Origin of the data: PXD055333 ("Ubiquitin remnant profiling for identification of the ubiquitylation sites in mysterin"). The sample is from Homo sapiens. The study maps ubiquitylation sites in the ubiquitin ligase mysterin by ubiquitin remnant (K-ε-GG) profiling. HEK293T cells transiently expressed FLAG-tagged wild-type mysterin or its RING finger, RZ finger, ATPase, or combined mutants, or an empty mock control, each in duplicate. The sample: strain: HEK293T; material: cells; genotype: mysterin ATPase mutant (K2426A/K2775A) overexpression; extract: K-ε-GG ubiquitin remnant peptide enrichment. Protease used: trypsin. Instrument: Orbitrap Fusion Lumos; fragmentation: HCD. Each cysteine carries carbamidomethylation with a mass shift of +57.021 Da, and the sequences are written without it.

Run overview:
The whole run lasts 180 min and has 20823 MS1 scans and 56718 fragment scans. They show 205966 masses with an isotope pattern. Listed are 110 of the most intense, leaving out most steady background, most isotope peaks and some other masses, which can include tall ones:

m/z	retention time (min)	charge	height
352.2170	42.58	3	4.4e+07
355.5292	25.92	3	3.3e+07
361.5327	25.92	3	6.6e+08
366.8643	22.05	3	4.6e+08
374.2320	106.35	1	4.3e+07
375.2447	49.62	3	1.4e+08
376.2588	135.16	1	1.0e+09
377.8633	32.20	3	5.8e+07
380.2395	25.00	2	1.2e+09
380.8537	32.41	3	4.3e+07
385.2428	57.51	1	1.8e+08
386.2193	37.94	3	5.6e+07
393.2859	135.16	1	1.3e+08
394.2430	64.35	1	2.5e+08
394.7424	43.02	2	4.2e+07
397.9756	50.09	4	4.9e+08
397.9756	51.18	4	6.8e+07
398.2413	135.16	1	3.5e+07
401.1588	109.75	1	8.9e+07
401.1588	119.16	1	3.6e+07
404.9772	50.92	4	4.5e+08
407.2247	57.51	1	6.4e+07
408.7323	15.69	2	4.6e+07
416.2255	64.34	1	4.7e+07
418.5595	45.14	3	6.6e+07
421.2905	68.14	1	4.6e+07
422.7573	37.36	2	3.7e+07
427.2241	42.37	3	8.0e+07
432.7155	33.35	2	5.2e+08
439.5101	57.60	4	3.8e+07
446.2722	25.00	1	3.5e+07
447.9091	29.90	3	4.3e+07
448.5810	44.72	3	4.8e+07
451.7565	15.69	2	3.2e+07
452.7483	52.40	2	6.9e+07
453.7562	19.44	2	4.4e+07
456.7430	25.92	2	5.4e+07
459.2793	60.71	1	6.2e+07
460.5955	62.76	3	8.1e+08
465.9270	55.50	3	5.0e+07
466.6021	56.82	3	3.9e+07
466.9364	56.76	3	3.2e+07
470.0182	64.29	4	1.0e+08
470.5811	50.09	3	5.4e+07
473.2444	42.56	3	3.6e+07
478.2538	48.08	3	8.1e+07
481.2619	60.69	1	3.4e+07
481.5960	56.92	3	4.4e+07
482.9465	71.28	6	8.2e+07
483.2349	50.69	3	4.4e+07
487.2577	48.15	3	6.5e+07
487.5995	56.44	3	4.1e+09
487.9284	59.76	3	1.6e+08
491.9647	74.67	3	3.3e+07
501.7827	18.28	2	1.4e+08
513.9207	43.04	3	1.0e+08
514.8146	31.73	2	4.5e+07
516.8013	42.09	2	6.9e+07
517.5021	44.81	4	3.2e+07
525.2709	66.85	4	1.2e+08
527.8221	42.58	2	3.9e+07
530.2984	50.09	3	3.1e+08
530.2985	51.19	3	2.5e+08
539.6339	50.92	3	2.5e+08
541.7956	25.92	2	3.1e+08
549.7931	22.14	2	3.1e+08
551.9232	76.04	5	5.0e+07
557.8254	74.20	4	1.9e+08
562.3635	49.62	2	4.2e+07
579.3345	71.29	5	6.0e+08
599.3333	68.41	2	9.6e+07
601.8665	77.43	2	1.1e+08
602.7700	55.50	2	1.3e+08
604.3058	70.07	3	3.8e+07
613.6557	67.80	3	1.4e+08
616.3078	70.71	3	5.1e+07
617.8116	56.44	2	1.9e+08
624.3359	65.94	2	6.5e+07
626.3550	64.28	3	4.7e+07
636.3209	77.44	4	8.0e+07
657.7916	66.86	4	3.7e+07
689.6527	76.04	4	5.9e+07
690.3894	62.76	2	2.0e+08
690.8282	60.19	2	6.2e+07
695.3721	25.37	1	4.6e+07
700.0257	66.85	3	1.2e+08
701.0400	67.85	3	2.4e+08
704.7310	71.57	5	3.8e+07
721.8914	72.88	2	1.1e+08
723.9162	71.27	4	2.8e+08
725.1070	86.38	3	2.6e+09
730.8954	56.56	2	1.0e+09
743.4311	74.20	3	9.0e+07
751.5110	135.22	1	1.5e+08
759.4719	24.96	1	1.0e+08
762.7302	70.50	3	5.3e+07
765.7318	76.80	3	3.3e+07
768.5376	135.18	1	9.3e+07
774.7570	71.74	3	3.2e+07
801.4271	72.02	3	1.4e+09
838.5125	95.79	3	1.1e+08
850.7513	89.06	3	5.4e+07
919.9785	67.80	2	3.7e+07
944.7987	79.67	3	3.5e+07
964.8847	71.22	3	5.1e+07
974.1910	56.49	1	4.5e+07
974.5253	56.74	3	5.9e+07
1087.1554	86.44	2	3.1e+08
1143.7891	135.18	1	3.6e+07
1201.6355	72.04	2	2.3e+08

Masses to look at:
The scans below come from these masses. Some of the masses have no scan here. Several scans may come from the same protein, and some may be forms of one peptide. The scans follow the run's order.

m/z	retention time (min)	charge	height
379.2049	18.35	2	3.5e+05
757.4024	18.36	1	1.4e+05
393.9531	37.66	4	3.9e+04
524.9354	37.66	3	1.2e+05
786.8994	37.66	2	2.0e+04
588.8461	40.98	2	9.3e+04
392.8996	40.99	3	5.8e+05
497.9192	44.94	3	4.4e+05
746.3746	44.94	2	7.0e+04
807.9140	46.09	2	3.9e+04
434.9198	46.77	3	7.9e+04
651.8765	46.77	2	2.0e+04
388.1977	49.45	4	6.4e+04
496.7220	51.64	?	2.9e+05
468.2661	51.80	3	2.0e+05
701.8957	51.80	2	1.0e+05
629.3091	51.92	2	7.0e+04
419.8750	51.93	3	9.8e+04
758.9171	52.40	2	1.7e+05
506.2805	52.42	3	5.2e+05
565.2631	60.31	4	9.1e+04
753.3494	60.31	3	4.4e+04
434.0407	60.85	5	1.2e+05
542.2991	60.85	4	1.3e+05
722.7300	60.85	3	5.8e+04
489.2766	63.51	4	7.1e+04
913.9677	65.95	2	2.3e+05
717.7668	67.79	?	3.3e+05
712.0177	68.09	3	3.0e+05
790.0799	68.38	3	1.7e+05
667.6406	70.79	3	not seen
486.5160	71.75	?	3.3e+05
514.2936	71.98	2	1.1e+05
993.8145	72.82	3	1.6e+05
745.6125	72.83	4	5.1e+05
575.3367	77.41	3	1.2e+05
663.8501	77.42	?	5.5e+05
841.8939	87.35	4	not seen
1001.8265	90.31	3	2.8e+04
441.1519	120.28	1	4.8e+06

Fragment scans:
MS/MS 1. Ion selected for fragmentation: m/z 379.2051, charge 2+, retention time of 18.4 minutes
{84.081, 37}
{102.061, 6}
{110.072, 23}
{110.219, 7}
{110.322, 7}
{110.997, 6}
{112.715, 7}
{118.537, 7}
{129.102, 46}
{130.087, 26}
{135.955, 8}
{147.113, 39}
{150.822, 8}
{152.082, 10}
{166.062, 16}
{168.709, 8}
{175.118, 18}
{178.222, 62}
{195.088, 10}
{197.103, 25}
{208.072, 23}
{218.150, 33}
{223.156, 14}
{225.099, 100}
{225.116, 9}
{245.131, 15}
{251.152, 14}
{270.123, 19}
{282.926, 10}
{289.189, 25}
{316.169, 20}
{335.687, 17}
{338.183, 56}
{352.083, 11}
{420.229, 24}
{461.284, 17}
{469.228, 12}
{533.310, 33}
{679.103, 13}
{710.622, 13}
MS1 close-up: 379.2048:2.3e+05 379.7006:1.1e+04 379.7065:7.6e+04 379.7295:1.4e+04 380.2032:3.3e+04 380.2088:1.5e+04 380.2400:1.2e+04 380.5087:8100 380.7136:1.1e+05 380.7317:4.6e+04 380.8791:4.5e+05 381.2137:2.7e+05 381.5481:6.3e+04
Interpretation: SHIMAAK (near certain)
Matched peaks: 147.11 [y1], 218.15 [y2], 289.19 [y3], 420.23 [y4], 533.31 [y5], 335.69 [y6^2+], 225.10 [b2], 338.18 [b3], 469.23 [b4], 129.10 [y1-18], 130.09 [y1-17], 197.10 [a2], 223.16 [int(HI-28)], 245.13 [int(IM)], 251.15 [int(HI)], 316.17 [int(IMA)], 84.08 [Imm-K-17], 110.07 [Imm-H]

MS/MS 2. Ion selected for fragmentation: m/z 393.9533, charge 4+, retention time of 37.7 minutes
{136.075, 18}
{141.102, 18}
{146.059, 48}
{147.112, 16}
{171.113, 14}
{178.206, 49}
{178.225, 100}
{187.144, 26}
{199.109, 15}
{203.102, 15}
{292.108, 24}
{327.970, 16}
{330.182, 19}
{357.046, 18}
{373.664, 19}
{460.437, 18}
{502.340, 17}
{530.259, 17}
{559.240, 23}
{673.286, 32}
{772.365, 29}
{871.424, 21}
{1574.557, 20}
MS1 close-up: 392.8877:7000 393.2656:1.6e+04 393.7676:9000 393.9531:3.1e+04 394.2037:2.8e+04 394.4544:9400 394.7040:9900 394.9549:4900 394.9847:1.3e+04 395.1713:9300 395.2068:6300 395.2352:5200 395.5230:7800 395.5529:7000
Interpretation: TTLGSK(+114.04)VVNSCHR (very likely)
Matched peaks: 559.24 [y4], 673.29 [y5], 772.37 [y6], 871.42 [y7], 203.10 [b2]

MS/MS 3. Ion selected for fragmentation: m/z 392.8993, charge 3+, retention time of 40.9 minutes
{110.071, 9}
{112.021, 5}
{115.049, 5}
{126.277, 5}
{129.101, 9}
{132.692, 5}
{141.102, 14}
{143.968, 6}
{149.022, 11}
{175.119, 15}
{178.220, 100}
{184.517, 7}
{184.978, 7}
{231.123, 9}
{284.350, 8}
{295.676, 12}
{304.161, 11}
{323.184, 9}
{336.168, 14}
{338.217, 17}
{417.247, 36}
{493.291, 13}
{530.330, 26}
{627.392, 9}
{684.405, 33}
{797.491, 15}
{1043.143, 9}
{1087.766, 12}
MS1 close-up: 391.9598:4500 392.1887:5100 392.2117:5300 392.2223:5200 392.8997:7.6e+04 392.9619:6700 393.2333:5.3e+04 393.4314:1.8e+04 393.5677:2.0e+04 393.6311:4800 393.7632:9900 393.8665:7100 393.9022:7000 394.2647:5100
Interpretation: K(+114.04)HIGPLLER (near certain)
Matched peaks: 175.12 [y1], 304.16 [y2], 417.25 [y3], 530.33 [y4], 627.39 [y5], 684.41 [y6], 797.49 [y7], 493.29 [b3], 110.07 [Imm-H]

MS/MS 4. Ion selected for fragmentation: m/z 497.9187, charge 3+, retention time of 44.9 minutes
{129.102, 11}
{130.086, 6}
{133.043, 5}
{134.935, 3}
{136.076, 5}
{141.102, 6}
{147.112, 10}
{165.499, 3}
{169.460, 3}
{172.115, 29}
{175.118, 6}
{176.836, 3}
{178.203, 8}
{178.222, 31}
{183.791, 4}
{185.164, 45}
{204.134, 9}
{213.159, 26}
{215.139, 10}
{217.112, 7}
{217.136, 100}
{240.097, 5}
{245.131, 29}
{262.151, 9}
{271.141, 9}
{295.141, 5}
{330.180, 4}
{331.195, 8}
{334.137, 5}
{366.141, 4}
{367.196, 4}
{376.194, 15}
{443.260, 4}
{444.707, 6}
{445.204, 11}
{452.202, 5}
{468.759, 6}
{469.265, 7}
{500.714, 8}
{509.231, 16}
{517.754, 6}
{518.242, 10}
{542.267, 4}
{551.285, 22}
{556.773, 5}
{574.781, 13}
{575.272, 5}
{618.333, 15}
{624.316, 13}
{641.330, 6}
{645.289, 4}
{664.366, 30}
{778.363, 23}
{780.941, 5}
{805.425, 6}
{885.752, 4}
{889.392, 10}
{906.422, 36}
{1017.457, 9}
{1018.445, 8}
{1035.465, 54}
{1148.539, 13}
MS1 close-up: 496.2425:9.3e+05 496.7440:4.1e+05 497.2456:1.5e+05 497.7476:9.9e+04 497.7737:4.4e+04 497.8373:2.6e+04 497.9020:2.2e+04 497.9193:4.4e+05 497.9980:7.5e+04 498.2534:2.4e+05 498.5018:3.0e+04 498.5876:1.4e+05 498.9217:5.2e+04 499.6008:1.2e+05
Interpretation: MLVIEQCK(+114.04)NSR (near certain)
Matched peaks: 175.12 [y1], 262.15 [y2], 376.19 [y3], 618.33 [y4], 778.36 [y5], 906.42 [y6], 1035.47 [y7], 518.24 [y7^2+], 1148.54 [y8], 574.78 [y8^2+], 624.32 [y9^2+], 245.13 [b2], 889.39 [y6-17], 444.71 [y6-18^2+], 445.20 [y6-17^2+], 1017.46 [y7-18], 1018.45 [y7-17], 509.23 [y7-18^2+], 217.14 [a2], 185.16 [int(LV-28)], 213.16 [int(LV)], 133.04 [Imm-C(cam)]

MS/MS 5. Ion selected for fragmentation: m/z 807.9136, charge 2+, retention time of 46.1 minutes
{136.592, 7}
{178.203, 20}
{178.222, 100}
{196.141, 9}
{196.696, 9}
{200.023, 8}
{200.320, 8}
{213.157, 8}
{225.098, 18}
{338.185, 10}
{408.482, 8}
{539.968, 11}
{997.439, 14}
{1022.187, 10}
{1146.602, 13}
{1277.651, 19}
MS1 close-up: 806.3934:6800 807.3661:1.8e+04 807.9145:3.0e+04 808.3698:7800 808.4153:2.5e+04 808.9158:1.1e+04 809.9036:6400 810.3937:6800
Relative to scan 1, this peptide measures about 857.42 Da heavier. Shared peaks include scan 1's b2 and b3. Moved by the same mass: that scan's y3 to 1146.60 (y10 here), y4 to 1277.65 (y11 here).
Interpretation: SHIMAAK(+114.04)AVANTMR (toss-up)
Matched peaks: 1146.60 [y10], 1277.65 [y11], 225.10 [b2], 338.19 [b3]

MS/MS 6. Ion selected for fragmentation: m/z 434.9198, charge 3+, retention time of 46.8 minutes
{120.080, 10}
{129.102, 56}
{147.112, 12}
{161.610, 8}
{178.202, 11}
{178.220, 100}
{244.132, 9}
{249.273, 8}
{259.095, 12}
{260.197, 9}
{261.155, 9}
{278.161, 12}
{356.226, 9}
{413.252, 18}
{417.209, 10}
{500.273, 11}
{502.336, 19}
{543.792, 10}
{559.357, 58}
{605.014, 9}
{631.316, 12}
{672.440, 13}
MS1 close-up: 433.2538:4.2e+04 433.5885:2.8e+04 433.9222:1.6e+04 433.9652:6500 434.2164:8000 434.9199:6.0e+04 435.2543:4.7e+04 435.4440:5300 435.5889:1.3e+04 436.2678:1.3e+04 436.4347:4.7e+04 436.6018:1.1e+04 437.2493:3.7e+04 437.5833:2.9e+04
Interpretation: LKEEMLGK(+114.04)LK (near certain)
Matched peaks: 147.11 [y1], 260.20 [y2], 502.34 [y3], 559.36 [y4], 672.44 [y5], 500.27 [b4], 631.32 [b5], 129.10 [y1-18], 413.25 [int(LGK(+114.04))]

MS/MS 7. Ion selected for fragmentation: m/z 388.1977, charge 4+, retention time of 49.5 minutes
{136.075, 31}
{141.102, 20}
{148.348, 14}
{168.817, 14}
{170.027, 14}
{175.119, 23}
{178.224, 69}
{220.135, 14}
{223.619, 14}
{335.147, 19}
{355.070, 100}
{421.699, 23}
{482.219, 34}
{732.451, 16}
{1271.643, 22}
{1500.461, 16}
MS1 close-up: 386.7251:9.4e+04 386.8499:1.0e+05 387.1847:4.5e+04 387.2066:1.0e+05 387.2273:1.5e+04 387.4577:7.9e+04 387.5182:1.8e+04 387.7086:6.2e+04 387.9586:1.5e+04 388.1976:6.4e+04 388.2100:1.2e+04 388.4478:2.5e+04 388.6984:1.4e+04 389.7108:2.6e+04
Interpretation: (+42.01)-AK(+114.04)HHPDLIFCR (very likely)
Matched peaks: 175.12 [y1], 335.15 [y2], 482.22 [y3], 421.70 [b6^2+]

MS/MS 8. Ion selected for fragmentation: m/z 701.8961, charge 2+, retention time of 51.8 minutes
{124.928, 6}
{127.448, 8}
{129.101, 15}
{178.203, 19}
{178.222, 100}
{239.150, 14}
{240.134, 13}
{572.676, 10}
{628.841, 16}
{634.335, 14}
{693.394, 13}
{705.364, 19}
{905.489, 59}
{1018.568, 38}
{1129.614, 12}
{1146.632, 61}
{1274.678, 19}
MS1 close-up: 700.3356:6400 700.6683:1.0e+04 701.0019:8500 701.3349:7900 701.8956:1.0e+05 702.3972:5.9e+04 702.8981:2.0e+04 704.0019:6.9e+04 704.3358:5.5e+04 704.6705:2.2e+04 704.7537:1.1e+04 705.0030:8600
Interpretation: KQQISLATQMVR (near certain)
Matched peaks: 634.34 [y5], 705.36 [y6], 905.49 [y8], 1018.57 [y9], 1146.63 [y10], 1274.68 [y11], 1129.61 [b10], 628.84 [y11-18^2+], 239.15 [b2-18], 240.13 [b2-17], 693.39 [precursor-17^2+]

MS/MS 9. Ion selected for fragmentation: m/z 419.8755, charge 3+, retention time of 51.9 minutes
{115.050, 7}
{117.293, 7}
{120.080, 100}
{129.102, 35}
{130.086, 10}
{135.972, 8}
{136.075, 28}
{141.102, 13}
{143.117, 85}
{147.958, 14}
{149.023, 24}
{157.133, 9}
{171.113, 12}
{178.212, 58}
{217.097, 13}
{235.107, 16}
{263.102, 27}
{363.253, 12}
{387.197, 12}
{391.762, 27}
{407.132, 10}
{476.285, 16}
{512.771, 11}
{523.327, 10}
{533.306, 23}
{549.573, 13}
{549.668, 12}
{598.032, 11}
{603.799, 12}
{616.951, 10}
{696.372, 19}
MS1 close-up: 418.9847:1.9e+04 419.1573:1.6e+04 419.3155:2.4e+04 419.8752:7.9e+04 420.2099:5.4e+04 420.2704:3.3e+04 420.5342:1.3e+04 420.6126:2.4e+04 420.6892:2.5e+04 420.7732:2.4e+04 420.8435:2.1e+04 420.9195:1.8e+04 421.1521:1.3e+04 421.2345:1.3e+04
Interpretation: GLFDEYGSK(+114.04)K (very likely)
Matched peaks: 476.29 [y3], 533.31 [y4], 696.37 [y5], 171.11 [b2], 129.10 [y1-18], 130.09 [y1-17], 143.12 [a2], 235.11 [int(FD-28)], 263.10 [int(FD)], 387.20 [int(GSK(+114.04))], 120.08 [Imm-F], 136.08 [Imm-Y]

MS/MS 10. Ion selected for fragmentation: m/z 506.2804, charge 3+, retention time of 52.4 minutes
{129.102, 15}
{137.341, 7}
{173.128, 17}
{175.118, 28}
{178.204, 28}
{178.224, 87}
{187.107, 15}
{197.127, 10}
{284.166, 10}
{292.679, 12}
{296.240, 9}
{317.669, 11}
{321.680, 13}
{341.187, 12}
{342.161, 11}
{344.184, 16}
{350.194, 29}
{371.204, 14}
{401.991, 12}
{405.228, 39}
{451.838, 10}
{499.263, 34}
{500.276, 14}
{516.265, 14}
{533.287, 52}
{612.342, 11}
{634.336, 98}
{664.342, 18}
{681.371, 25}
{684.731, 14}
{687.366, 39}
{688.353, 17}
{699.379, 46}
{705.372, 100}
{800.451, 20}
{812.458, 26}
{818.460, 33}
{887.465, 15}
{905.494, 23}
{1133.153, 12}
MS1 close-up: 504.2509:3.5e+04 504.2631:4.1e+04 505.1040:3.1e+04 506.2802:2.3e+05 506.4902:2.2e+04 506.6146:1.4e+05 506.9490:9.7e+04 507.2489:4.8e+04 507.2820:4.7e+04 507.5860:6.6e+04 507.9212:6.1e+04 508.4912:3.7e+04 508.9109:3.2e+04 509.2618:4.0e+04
Compared with scan 8, this peptide measures about 114.04 Da heavier. Shared peaks include that scan's y5, y6 and y8.
Interpretation: K(+114.04)QQISLATQMVR (near certain)
Matched peaks: 175.12 [y1], 405.23 [y3], 533.29 [y4], 634.34 [y5], 317.67 [y5^2+], 705.37 [y6], 818.46 [y7], 905.49 [y8], 371.20 [b2], 499.26 [b3], 612.34 [b4], 699.38 [b5], 350.19 [b5^2+], 812.46 [b6], 516.27 [y4-17], 687.37 [y6-18], 688.35 [y6-17], 344.18 [y6-18^2+], 800.45 [y7-18], 887.47 [y8-18], 681.37 [b5-18], 341.19 [b5-18^2+], 500.28 [precursor-18^3+]

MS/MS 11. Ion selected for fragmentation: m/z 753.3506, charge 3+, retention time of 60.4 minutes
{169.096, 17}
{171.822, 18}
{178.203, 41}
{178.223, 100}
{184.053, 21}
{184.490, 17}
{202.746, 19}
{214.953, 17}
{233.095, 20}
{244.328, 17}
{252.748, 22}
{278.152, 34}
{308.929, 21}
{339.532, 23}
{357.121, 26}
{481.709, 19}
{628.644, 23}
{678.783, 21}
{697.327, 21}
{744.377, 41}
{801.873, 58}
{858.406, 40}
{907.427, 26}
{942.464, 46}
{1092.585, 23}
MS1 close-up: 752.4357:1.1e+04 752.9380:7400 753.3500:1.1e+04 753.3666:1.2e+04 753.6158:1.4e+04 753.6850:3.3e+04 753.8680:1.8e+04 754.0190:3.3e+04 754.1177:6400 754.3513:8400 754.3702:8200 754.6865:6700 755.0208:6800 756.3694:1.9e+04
Interpretation: EMNPALGIDCLHK(+114.04)GTNDMK (very likely)
Matched peaks: 278.15 [y2], 907.43 [y7], 801.87 [y13^2+], 858.41 [y14^2+], 942.46 [y16^2+], 357.12 [b3-18], 233.10 [a2]

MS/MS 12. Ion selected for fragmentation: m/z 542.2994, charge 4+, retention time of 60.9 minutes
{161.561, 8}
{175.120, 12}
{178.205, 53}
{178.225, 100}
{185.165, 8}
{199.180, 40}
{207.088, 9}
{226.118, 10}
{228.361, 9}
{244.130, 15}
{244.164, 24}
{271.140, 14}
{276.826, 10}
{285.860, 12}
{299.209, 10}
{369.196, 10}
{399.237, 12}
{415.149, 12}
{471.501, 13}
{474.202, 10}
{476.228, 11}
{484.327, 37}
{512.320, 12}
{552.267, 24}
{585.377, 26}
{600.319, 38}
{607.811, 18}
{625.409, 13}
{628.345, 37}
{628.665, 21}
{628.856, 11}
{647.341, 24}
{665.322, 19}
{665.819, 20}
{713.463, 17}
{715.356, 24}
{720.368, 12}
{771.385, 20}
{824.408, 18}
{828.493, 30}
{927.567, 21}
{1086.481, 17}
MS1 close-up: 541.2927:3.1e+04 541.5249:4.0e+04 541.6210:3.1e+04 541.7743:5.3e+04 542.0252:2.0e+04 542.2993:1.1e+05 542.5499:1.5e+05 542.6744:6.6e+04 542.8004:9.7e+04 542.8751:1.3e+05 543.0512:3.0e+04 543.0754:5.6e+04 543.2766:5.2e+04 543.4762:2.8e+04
Interpretation: LIK(+114.04)GVIVDKDFSHPQMPK (near certain)
Matched peaks: 244.16 [y2], 600.32 [y5], 369.20 [y6^2+], 824.41 [y7], 607.81 [y10^2+], 665.32 [y11^2+], 771.39 [y13^2+], 647.34 [y16^3+], 625.41 [b5], 399.24 [b10^3+], 199.18 [a2], 512.32 [int(IK(+114.04)GV)], 665.82 [y11^2+ 13C]

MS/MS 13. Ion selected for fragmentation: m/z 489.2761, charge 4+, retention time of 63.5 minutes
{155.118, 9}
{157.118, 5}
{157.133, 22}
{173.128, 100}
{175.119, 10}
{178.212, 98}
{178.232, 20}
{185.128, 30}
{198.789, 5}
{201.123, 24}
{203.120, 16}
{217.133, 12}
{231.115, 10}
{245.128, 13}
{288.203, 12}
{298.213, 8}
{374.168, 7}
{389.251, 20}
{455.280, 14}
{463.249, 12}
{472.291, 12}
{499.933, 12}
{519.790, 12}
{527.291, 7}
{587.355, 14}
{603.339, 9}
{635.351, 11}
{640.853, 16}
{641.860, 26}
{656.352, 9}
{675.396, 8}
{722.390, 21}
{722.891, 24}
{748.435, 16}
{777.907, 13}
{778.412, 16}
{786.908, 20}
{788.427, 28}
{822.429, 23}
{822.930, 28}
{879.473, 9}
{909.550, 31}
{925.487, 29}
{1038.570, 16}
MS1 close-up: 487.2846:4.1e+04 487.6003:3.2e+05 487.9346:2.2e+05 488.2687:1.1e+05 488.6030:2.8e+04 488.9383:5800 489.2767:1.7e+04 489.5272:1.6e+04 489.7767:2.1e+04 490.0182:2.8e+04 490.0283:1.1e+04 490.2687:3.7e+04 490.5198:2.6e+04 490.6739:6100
Interpretation: IAILTCPFEPPKPK(+114.04)TK (likely); or IAILTCPFEPPKPKTK(+114.04) (long shot)
Matched peaks (first sequence): 587.36 [y4], 909.55 [y7], 455.28 [y7^2+], 641.86 [y10^2+], 185.13 [b2], 298.21 [b3], 603.34 [b15^3+], 472.29 [y3-18], 157.13 [a2]

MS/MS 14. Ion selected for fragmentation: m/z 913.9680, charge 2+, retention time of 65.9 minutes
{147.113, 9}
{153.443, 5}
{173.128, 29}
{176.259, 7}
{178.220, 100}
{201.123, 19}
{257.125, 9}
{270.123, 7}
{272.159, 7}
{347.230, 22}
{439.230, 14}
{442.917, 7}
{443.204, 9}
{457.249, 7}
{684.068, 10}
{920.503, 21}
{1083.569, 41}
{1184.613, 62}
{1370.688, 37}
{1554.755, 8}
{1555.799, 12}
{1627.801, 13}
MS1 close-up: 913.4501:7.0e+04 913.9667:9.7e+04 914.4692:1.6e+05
Interpretation: TVAGGAWTYNTTSAVTVK (very likely)
Matched peaks: 147.11 [y1], 347.23 [y3], 920.50 [y9], 1083.57 [y10], 1184.61 [y11], 1370.69 [y12], 1555.80 [y15], 201.12 [b2], 272.16 [b3], 457.25 [b6], 439.23 [b6-18], 173.13 [a2], 257.13 [int(AGGA)]

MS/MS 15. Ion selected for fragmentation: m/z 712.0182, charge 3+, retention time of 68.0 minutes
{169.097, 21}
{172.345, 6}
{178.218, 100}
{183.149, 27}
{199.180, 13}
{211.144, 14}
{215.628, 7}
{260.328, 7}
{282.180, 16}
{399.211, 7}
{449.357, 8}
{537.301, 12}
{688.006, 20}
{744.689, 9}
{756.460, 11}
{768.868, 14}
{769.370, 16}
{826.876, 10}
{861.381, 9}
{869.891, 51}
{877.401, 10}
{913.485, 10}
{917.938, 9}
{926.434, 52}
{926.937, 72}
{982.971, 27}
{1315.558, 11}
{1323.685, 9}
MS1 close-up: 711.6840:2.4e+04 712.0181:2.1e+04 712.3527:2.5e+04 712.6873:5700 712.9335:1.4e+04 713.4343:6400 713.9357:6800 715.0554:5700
Interpretation: no peptide assigned

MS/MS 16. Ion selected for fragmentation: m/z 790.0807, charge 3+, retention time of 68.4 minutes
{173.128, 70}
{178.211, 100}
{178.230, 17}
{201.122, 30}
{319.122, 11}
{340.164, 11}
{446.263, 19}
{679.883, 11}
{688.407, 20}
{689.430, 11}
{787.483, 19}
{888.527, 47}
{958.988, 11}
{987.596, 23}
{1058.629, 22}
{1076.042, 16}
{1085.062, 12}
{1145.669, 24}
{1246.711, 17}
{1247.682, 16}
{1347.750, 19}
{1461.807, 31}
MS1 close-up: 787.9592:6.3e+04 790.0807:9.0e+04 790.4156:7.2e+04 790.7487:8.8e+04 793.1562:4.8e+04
Against scan 14, the neutral mass is about 541.30 Da heavier. Recurring here: that scan's b2. Moved by the same mass: that scan's y1 to 688.41 (y5 here), y3 to 888.53 (y7 here), y9 to 1461.81 (y13 here).
Interpretation: TVAGGAWTYNTTSAVTVK(+114.04)SAIR (near certain)
Matched peaks: 446.26 [y4], 688.41 [y5], 787.48 [y6], 888.53 [y7], 987.60 [y8], 1058.63 [y9], 1145.67 [y10], 1246.71 [y11], 1347.75 [y12], 1461.81 [y13], 201.12 [b2], 1076.04 [y20-17^2+], 173.13 [a2]

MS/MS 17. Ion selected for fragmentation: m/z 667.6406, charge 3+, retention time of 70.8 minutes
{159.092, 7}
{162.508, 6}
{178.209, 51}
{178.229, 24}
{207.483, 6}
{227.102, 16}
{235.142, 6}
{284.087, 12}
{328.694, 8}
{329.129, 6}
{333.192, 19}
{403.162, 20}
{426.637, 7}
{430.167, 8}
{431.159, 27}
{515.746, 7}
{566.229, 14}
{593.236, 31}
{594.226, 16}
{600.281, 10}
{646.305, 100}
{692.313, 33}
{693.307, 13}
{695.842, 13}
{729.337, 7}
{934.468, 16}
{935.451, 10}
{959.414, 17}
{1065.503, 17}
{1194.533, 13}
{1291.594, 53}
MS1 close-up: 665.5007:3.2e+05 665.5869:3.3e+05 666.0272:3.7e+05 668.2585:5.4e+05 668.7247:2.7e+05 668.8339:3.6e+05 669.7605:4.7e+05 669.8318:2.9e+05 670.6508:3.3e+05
Interpretation: QGDFYVPEMK(+114.04)ETEWK (near certain)
Matched peaks: 333.19 [y2], 692.31 [y5], 934.47 [y6], 1065.50 [y7], 1194.53 [y8], 1291.59 [y9], 646.31 [y9^2+], 695.84 [y10^2+], 284.09 [b3-17], 430.17 [b4-18], 431.16 [b4-17], 593.24 [b5-18], 594.23 [b5-17], 227.10 [int(PE)], 600.28 [int(PEMK(+114.04))], 159.09 [Imm-W]

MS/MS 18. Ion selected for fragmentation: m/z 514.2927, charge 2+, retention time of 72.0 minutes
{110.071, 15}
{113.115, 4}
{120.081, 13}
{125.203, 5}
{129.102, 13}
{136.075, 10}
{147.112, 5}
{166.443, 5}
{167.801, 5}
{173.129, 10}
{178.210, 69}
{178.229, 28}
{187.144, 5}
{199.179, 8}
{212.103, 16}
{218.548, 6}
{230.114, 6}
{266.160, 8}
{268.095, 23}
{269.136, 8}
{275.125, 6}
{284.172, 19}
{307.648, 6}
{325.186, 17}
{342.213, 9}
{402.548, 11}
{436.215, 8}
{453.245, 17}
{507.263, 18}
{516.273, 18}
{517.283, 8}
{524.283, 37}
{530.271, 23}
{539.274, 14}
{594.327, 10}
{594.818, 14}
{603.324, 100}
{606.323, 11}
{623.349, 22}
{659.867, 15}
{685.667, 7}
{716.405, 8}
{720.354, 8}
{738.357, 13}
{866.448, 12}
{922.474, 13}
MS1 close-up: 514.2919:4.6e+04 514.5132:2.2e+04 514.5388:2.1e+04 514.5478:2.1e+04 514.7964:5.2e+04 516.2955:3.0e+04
Interpretation: no peptide assigned

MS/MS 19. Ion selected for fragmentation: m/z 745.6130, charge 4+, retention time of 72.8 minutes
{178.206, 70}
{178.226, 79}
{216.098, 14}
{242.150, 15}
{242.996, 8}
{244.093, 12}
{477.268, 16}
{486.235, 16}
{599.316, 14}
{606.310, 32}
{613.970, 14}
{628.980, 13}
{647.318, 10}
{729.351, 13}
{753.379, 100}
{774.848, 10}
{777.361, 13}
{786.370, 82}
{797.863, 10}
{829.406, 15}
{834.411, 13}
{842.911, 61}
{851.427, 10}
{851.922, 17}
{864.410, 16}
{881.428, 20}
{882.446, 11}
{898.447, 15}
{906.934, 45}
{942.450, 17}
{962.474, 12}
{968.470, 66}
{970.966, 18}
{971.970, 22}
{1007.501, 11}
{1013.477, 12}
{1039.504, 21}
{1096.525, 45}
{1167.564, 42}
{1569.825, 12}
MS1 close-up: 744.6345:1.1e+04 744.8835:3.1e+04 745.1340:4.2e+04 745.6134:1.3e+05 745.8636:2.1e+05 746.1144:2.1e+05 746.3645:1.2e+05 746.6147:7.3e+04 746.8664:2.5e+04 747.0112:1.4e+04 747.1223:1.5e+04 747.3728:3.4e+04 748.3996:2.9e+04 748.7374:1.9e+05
Interpretation: DQK(+114.04)LSELDDRADALQAGASQFETSAAK (near certain)
Matched peaks: 477.27 [y5], 606.31 [y6], 753.38 [y7], 881.43 [y8], 968.47 [y9], 1039.50 [y10], 1096.53 [y11], 1167.56 [y12], 244.09 [b2], 486.24 [b3], 599.32 [b4], 786.37 [b13^2+], 842.91 [b14^2+], 906.93 [b15^2+], 942.45 [b16^2+], 970.97 [b17^2+], 864.41 [y8-17], 777.36 [b13-18^2+], 216.10 [a2], 242.15 [int(LQ)]

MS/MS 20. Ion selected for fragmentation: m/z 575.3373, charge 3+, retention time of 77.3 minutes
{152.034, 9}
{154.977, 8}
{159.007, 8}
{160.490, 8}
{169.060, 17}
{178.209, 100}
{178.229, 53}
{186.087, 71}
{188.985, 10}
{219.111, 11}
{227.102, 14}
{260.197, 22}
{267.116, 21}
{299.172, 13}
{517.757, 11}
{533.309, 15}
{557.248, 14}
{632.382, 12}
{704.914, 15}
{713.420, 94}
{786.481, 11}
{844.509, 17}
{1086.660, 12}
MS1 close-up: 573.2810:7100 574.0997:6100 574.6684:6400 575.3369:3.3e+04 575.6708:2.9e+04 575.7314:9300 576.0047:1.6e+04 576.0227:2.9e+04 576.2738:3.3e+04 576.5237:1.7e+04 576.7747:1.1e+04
Interpretation: GQIPEIK(+114.04)QTLEILK (very likely)
Matched peaks: 260.20 [y2], 844.51 [y7], 1086.66 [y8], 713.42 [y11^2+], 186.09 [b2], 299.17 [b3], 704.91 [y11-17^2+], 169.06 [b2-17], 227.10 [int(PE)]

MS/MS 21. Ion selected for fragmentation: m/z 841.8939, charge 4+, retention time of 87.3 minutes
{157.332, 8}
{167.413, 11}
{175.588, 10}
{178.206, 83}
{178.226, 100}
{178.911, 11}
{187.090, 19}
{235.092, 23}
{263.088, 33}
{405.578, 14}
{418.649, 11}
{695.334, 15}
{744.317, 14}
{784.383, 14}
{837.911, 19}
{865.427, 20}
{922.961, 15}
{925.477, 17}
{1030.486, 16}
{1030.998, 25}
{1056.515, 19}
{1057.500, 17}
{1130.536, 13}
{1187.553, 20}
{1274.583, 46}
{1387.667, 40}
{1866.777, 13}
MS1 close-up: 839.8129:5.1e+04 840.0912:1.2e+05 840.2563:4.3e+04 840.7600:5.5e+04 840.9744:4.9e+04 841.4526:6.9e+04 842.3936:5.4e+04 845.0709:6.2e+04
Interpretation: MMVDK(+114.04)DGDVTVTNDGATILSMMDVDHQIAK (very likely)
Matched peaks: 925.48 [y8], 1056.52 [y9], 1187.55 [y10], 1274.58 [y11], 1387.67 [y12], 865.43 [y16^2+], 922.96 [y17^2+], 1030.49 [y19^2+], 1130.54 [y21^2+], 263.09 [b2], 235.09 [a2]

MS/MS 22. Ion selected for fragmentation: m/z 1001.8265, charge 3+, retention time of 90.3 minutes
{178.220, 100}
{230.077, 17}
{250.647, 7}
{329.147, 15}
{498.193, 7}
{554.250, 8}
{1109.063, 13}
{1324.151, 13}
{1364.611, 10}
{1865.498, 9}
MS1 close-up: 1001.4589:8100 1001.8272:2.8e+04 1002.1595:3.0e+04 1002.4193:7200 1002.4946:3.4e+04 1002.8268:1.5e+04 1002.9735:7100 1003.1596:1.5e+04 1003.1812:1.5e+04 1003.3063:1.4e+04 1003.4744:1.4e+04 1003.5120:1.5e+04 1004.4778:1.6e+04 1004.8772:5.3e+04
Interpretation: DNVVCLSPK(+114.04)LAQSLGNMNQICVCIR (toss-up)
Matched peaks: 1364.61 [y11], 230.08 [b2], 329.15 [b3]

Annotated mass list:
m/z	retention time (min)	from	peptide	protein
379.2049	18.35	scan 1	SHIMAAK	CCT5
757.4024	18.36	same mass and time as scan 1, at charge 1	SHIMAAK	CCT5
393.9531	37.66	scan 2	TTLGSK(+114.04)VVNSCHR	CCT5
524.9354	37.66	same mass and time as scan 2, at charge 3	TTLGSK(+114.04)VVNSCHR	CCT5
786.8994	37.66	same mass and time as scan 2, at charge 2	TTLGSK(+114.04)VVNSCHR	CCT5
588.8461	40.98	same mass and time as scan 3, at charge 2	K(+114.04)HIGPLLER	DNAAF5
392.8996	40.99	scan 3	K(+114.04)HIGPLLER	DNAAF5
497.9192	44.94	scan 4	MLVIEQCK(+114.04)NSR	CCT5
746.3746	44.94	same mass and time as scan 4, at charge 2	MLVIEQCK(+114.04)NSR	CCT5
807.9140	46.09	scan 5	SHIMAAK(+114.04)AVANTMR (uncertain)	CCT5, if the peptide is right
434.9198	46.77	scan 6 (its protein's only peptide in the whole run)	LKEEMLGK(+114.04)LK	TTC1 (rests on one peptide)
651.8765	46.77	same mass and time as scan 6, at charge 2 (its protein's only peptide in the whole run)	LKEEMLGK(+114.04)LK	TTC1 (rests on one peptide)
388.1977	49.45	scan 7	(+42.01)-AK(+114.04)HHPDLIFCR	PHF5A
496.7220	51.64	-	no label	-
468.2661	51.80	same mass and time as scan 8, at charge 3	KQQISLATQMVR	CCT5
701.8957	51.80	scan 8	KQQISLATQMVR	CCT5
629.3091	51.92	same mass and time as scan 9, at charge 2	GLFDEYGSK(+114.04)K	HSP90B1 (or a close relative)
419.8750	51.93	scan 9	GLFDEYGSK(+114.04)K	HSP90B1 (or a close relative)
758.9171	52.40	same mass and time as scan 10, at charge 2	K(+114.04)QQISLATQMVR	CCT5
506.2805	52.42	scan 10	K(+114.04)QQISLATQMVR	CCT5
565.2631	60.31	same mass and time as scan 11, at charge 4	EMNPALGIDCLHK(+114.04)GTNDMK	CCT5
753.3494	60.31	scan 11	EMNPALGIDCLHK(+114.04)GTNDMK	CCT5
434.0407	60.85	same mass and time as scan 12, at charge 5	LIK(+114.04)GVIVDKDFSHPQMPK	CCT5
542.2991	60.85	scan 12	LIK(+114.04)GVIVDKDFSHPQMPK	CCT5
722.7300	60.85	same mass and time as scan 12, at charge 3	LIK(+114.04)GVIVDKDFSHPQMPK	CCT5
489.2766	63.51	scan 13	IAILTCPFEPPKPK(+114.04)TK (site uncertain)	CCT5
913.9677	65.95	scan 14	TVAGGAWTYNTTSAVTVK	RPL37A
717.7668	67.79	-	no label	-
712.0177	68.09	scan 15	no label	-
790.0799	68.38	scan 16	TVAGGAWTYNTTSAVTVK(+114.04)SAIR	RPL37A
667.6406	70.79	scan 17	QGDFYVPEMK(+114.04)ETEWK	TEX264
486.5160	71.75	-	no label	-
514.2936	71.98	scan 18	no label	-
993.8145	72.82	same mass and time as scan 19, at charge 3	DQK(+114.04)LSELDDRADALQAGASQFETSAAK	VAMP3 (or a close relative)
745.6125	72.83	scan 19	DQK(+114.04)LSELDDRADALQAGASQFETSAAK	VAMP3 (or a close relative)
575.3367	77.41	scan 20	GQIPEIK(+114.04)QTLEILK	VBP1
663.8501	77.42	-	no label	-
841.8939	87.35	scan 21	MMVDK(+114.04)DGDVTVTNDGATILSMMDVDHQIAK	CCT5
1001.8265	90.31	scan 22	DNVVCLSPK(+114.04)LAQSLGNMNQICVCIR (uncertain)	NMD3, if the peptide is right
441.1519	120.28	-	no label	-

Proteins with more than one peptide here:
- Scans 1, 2, 4, 8, 10, 11, 12, 13 and 21: 8 peptides of T-complex protein 1 subunit epsilon (CCT5, P48643). These scans cover residues 36-42, 60-89, 171-183, 224-241, 248-263, 371-381, 484-502 and 514-525 of its 541 residues. Scan 5 may belong here too.
- Scans 14 and 16: 2 peptides of Large ribosomal subunit protein eL43 (RPL37A, P61513). These scans cover residues 63-84 of its 92 residues.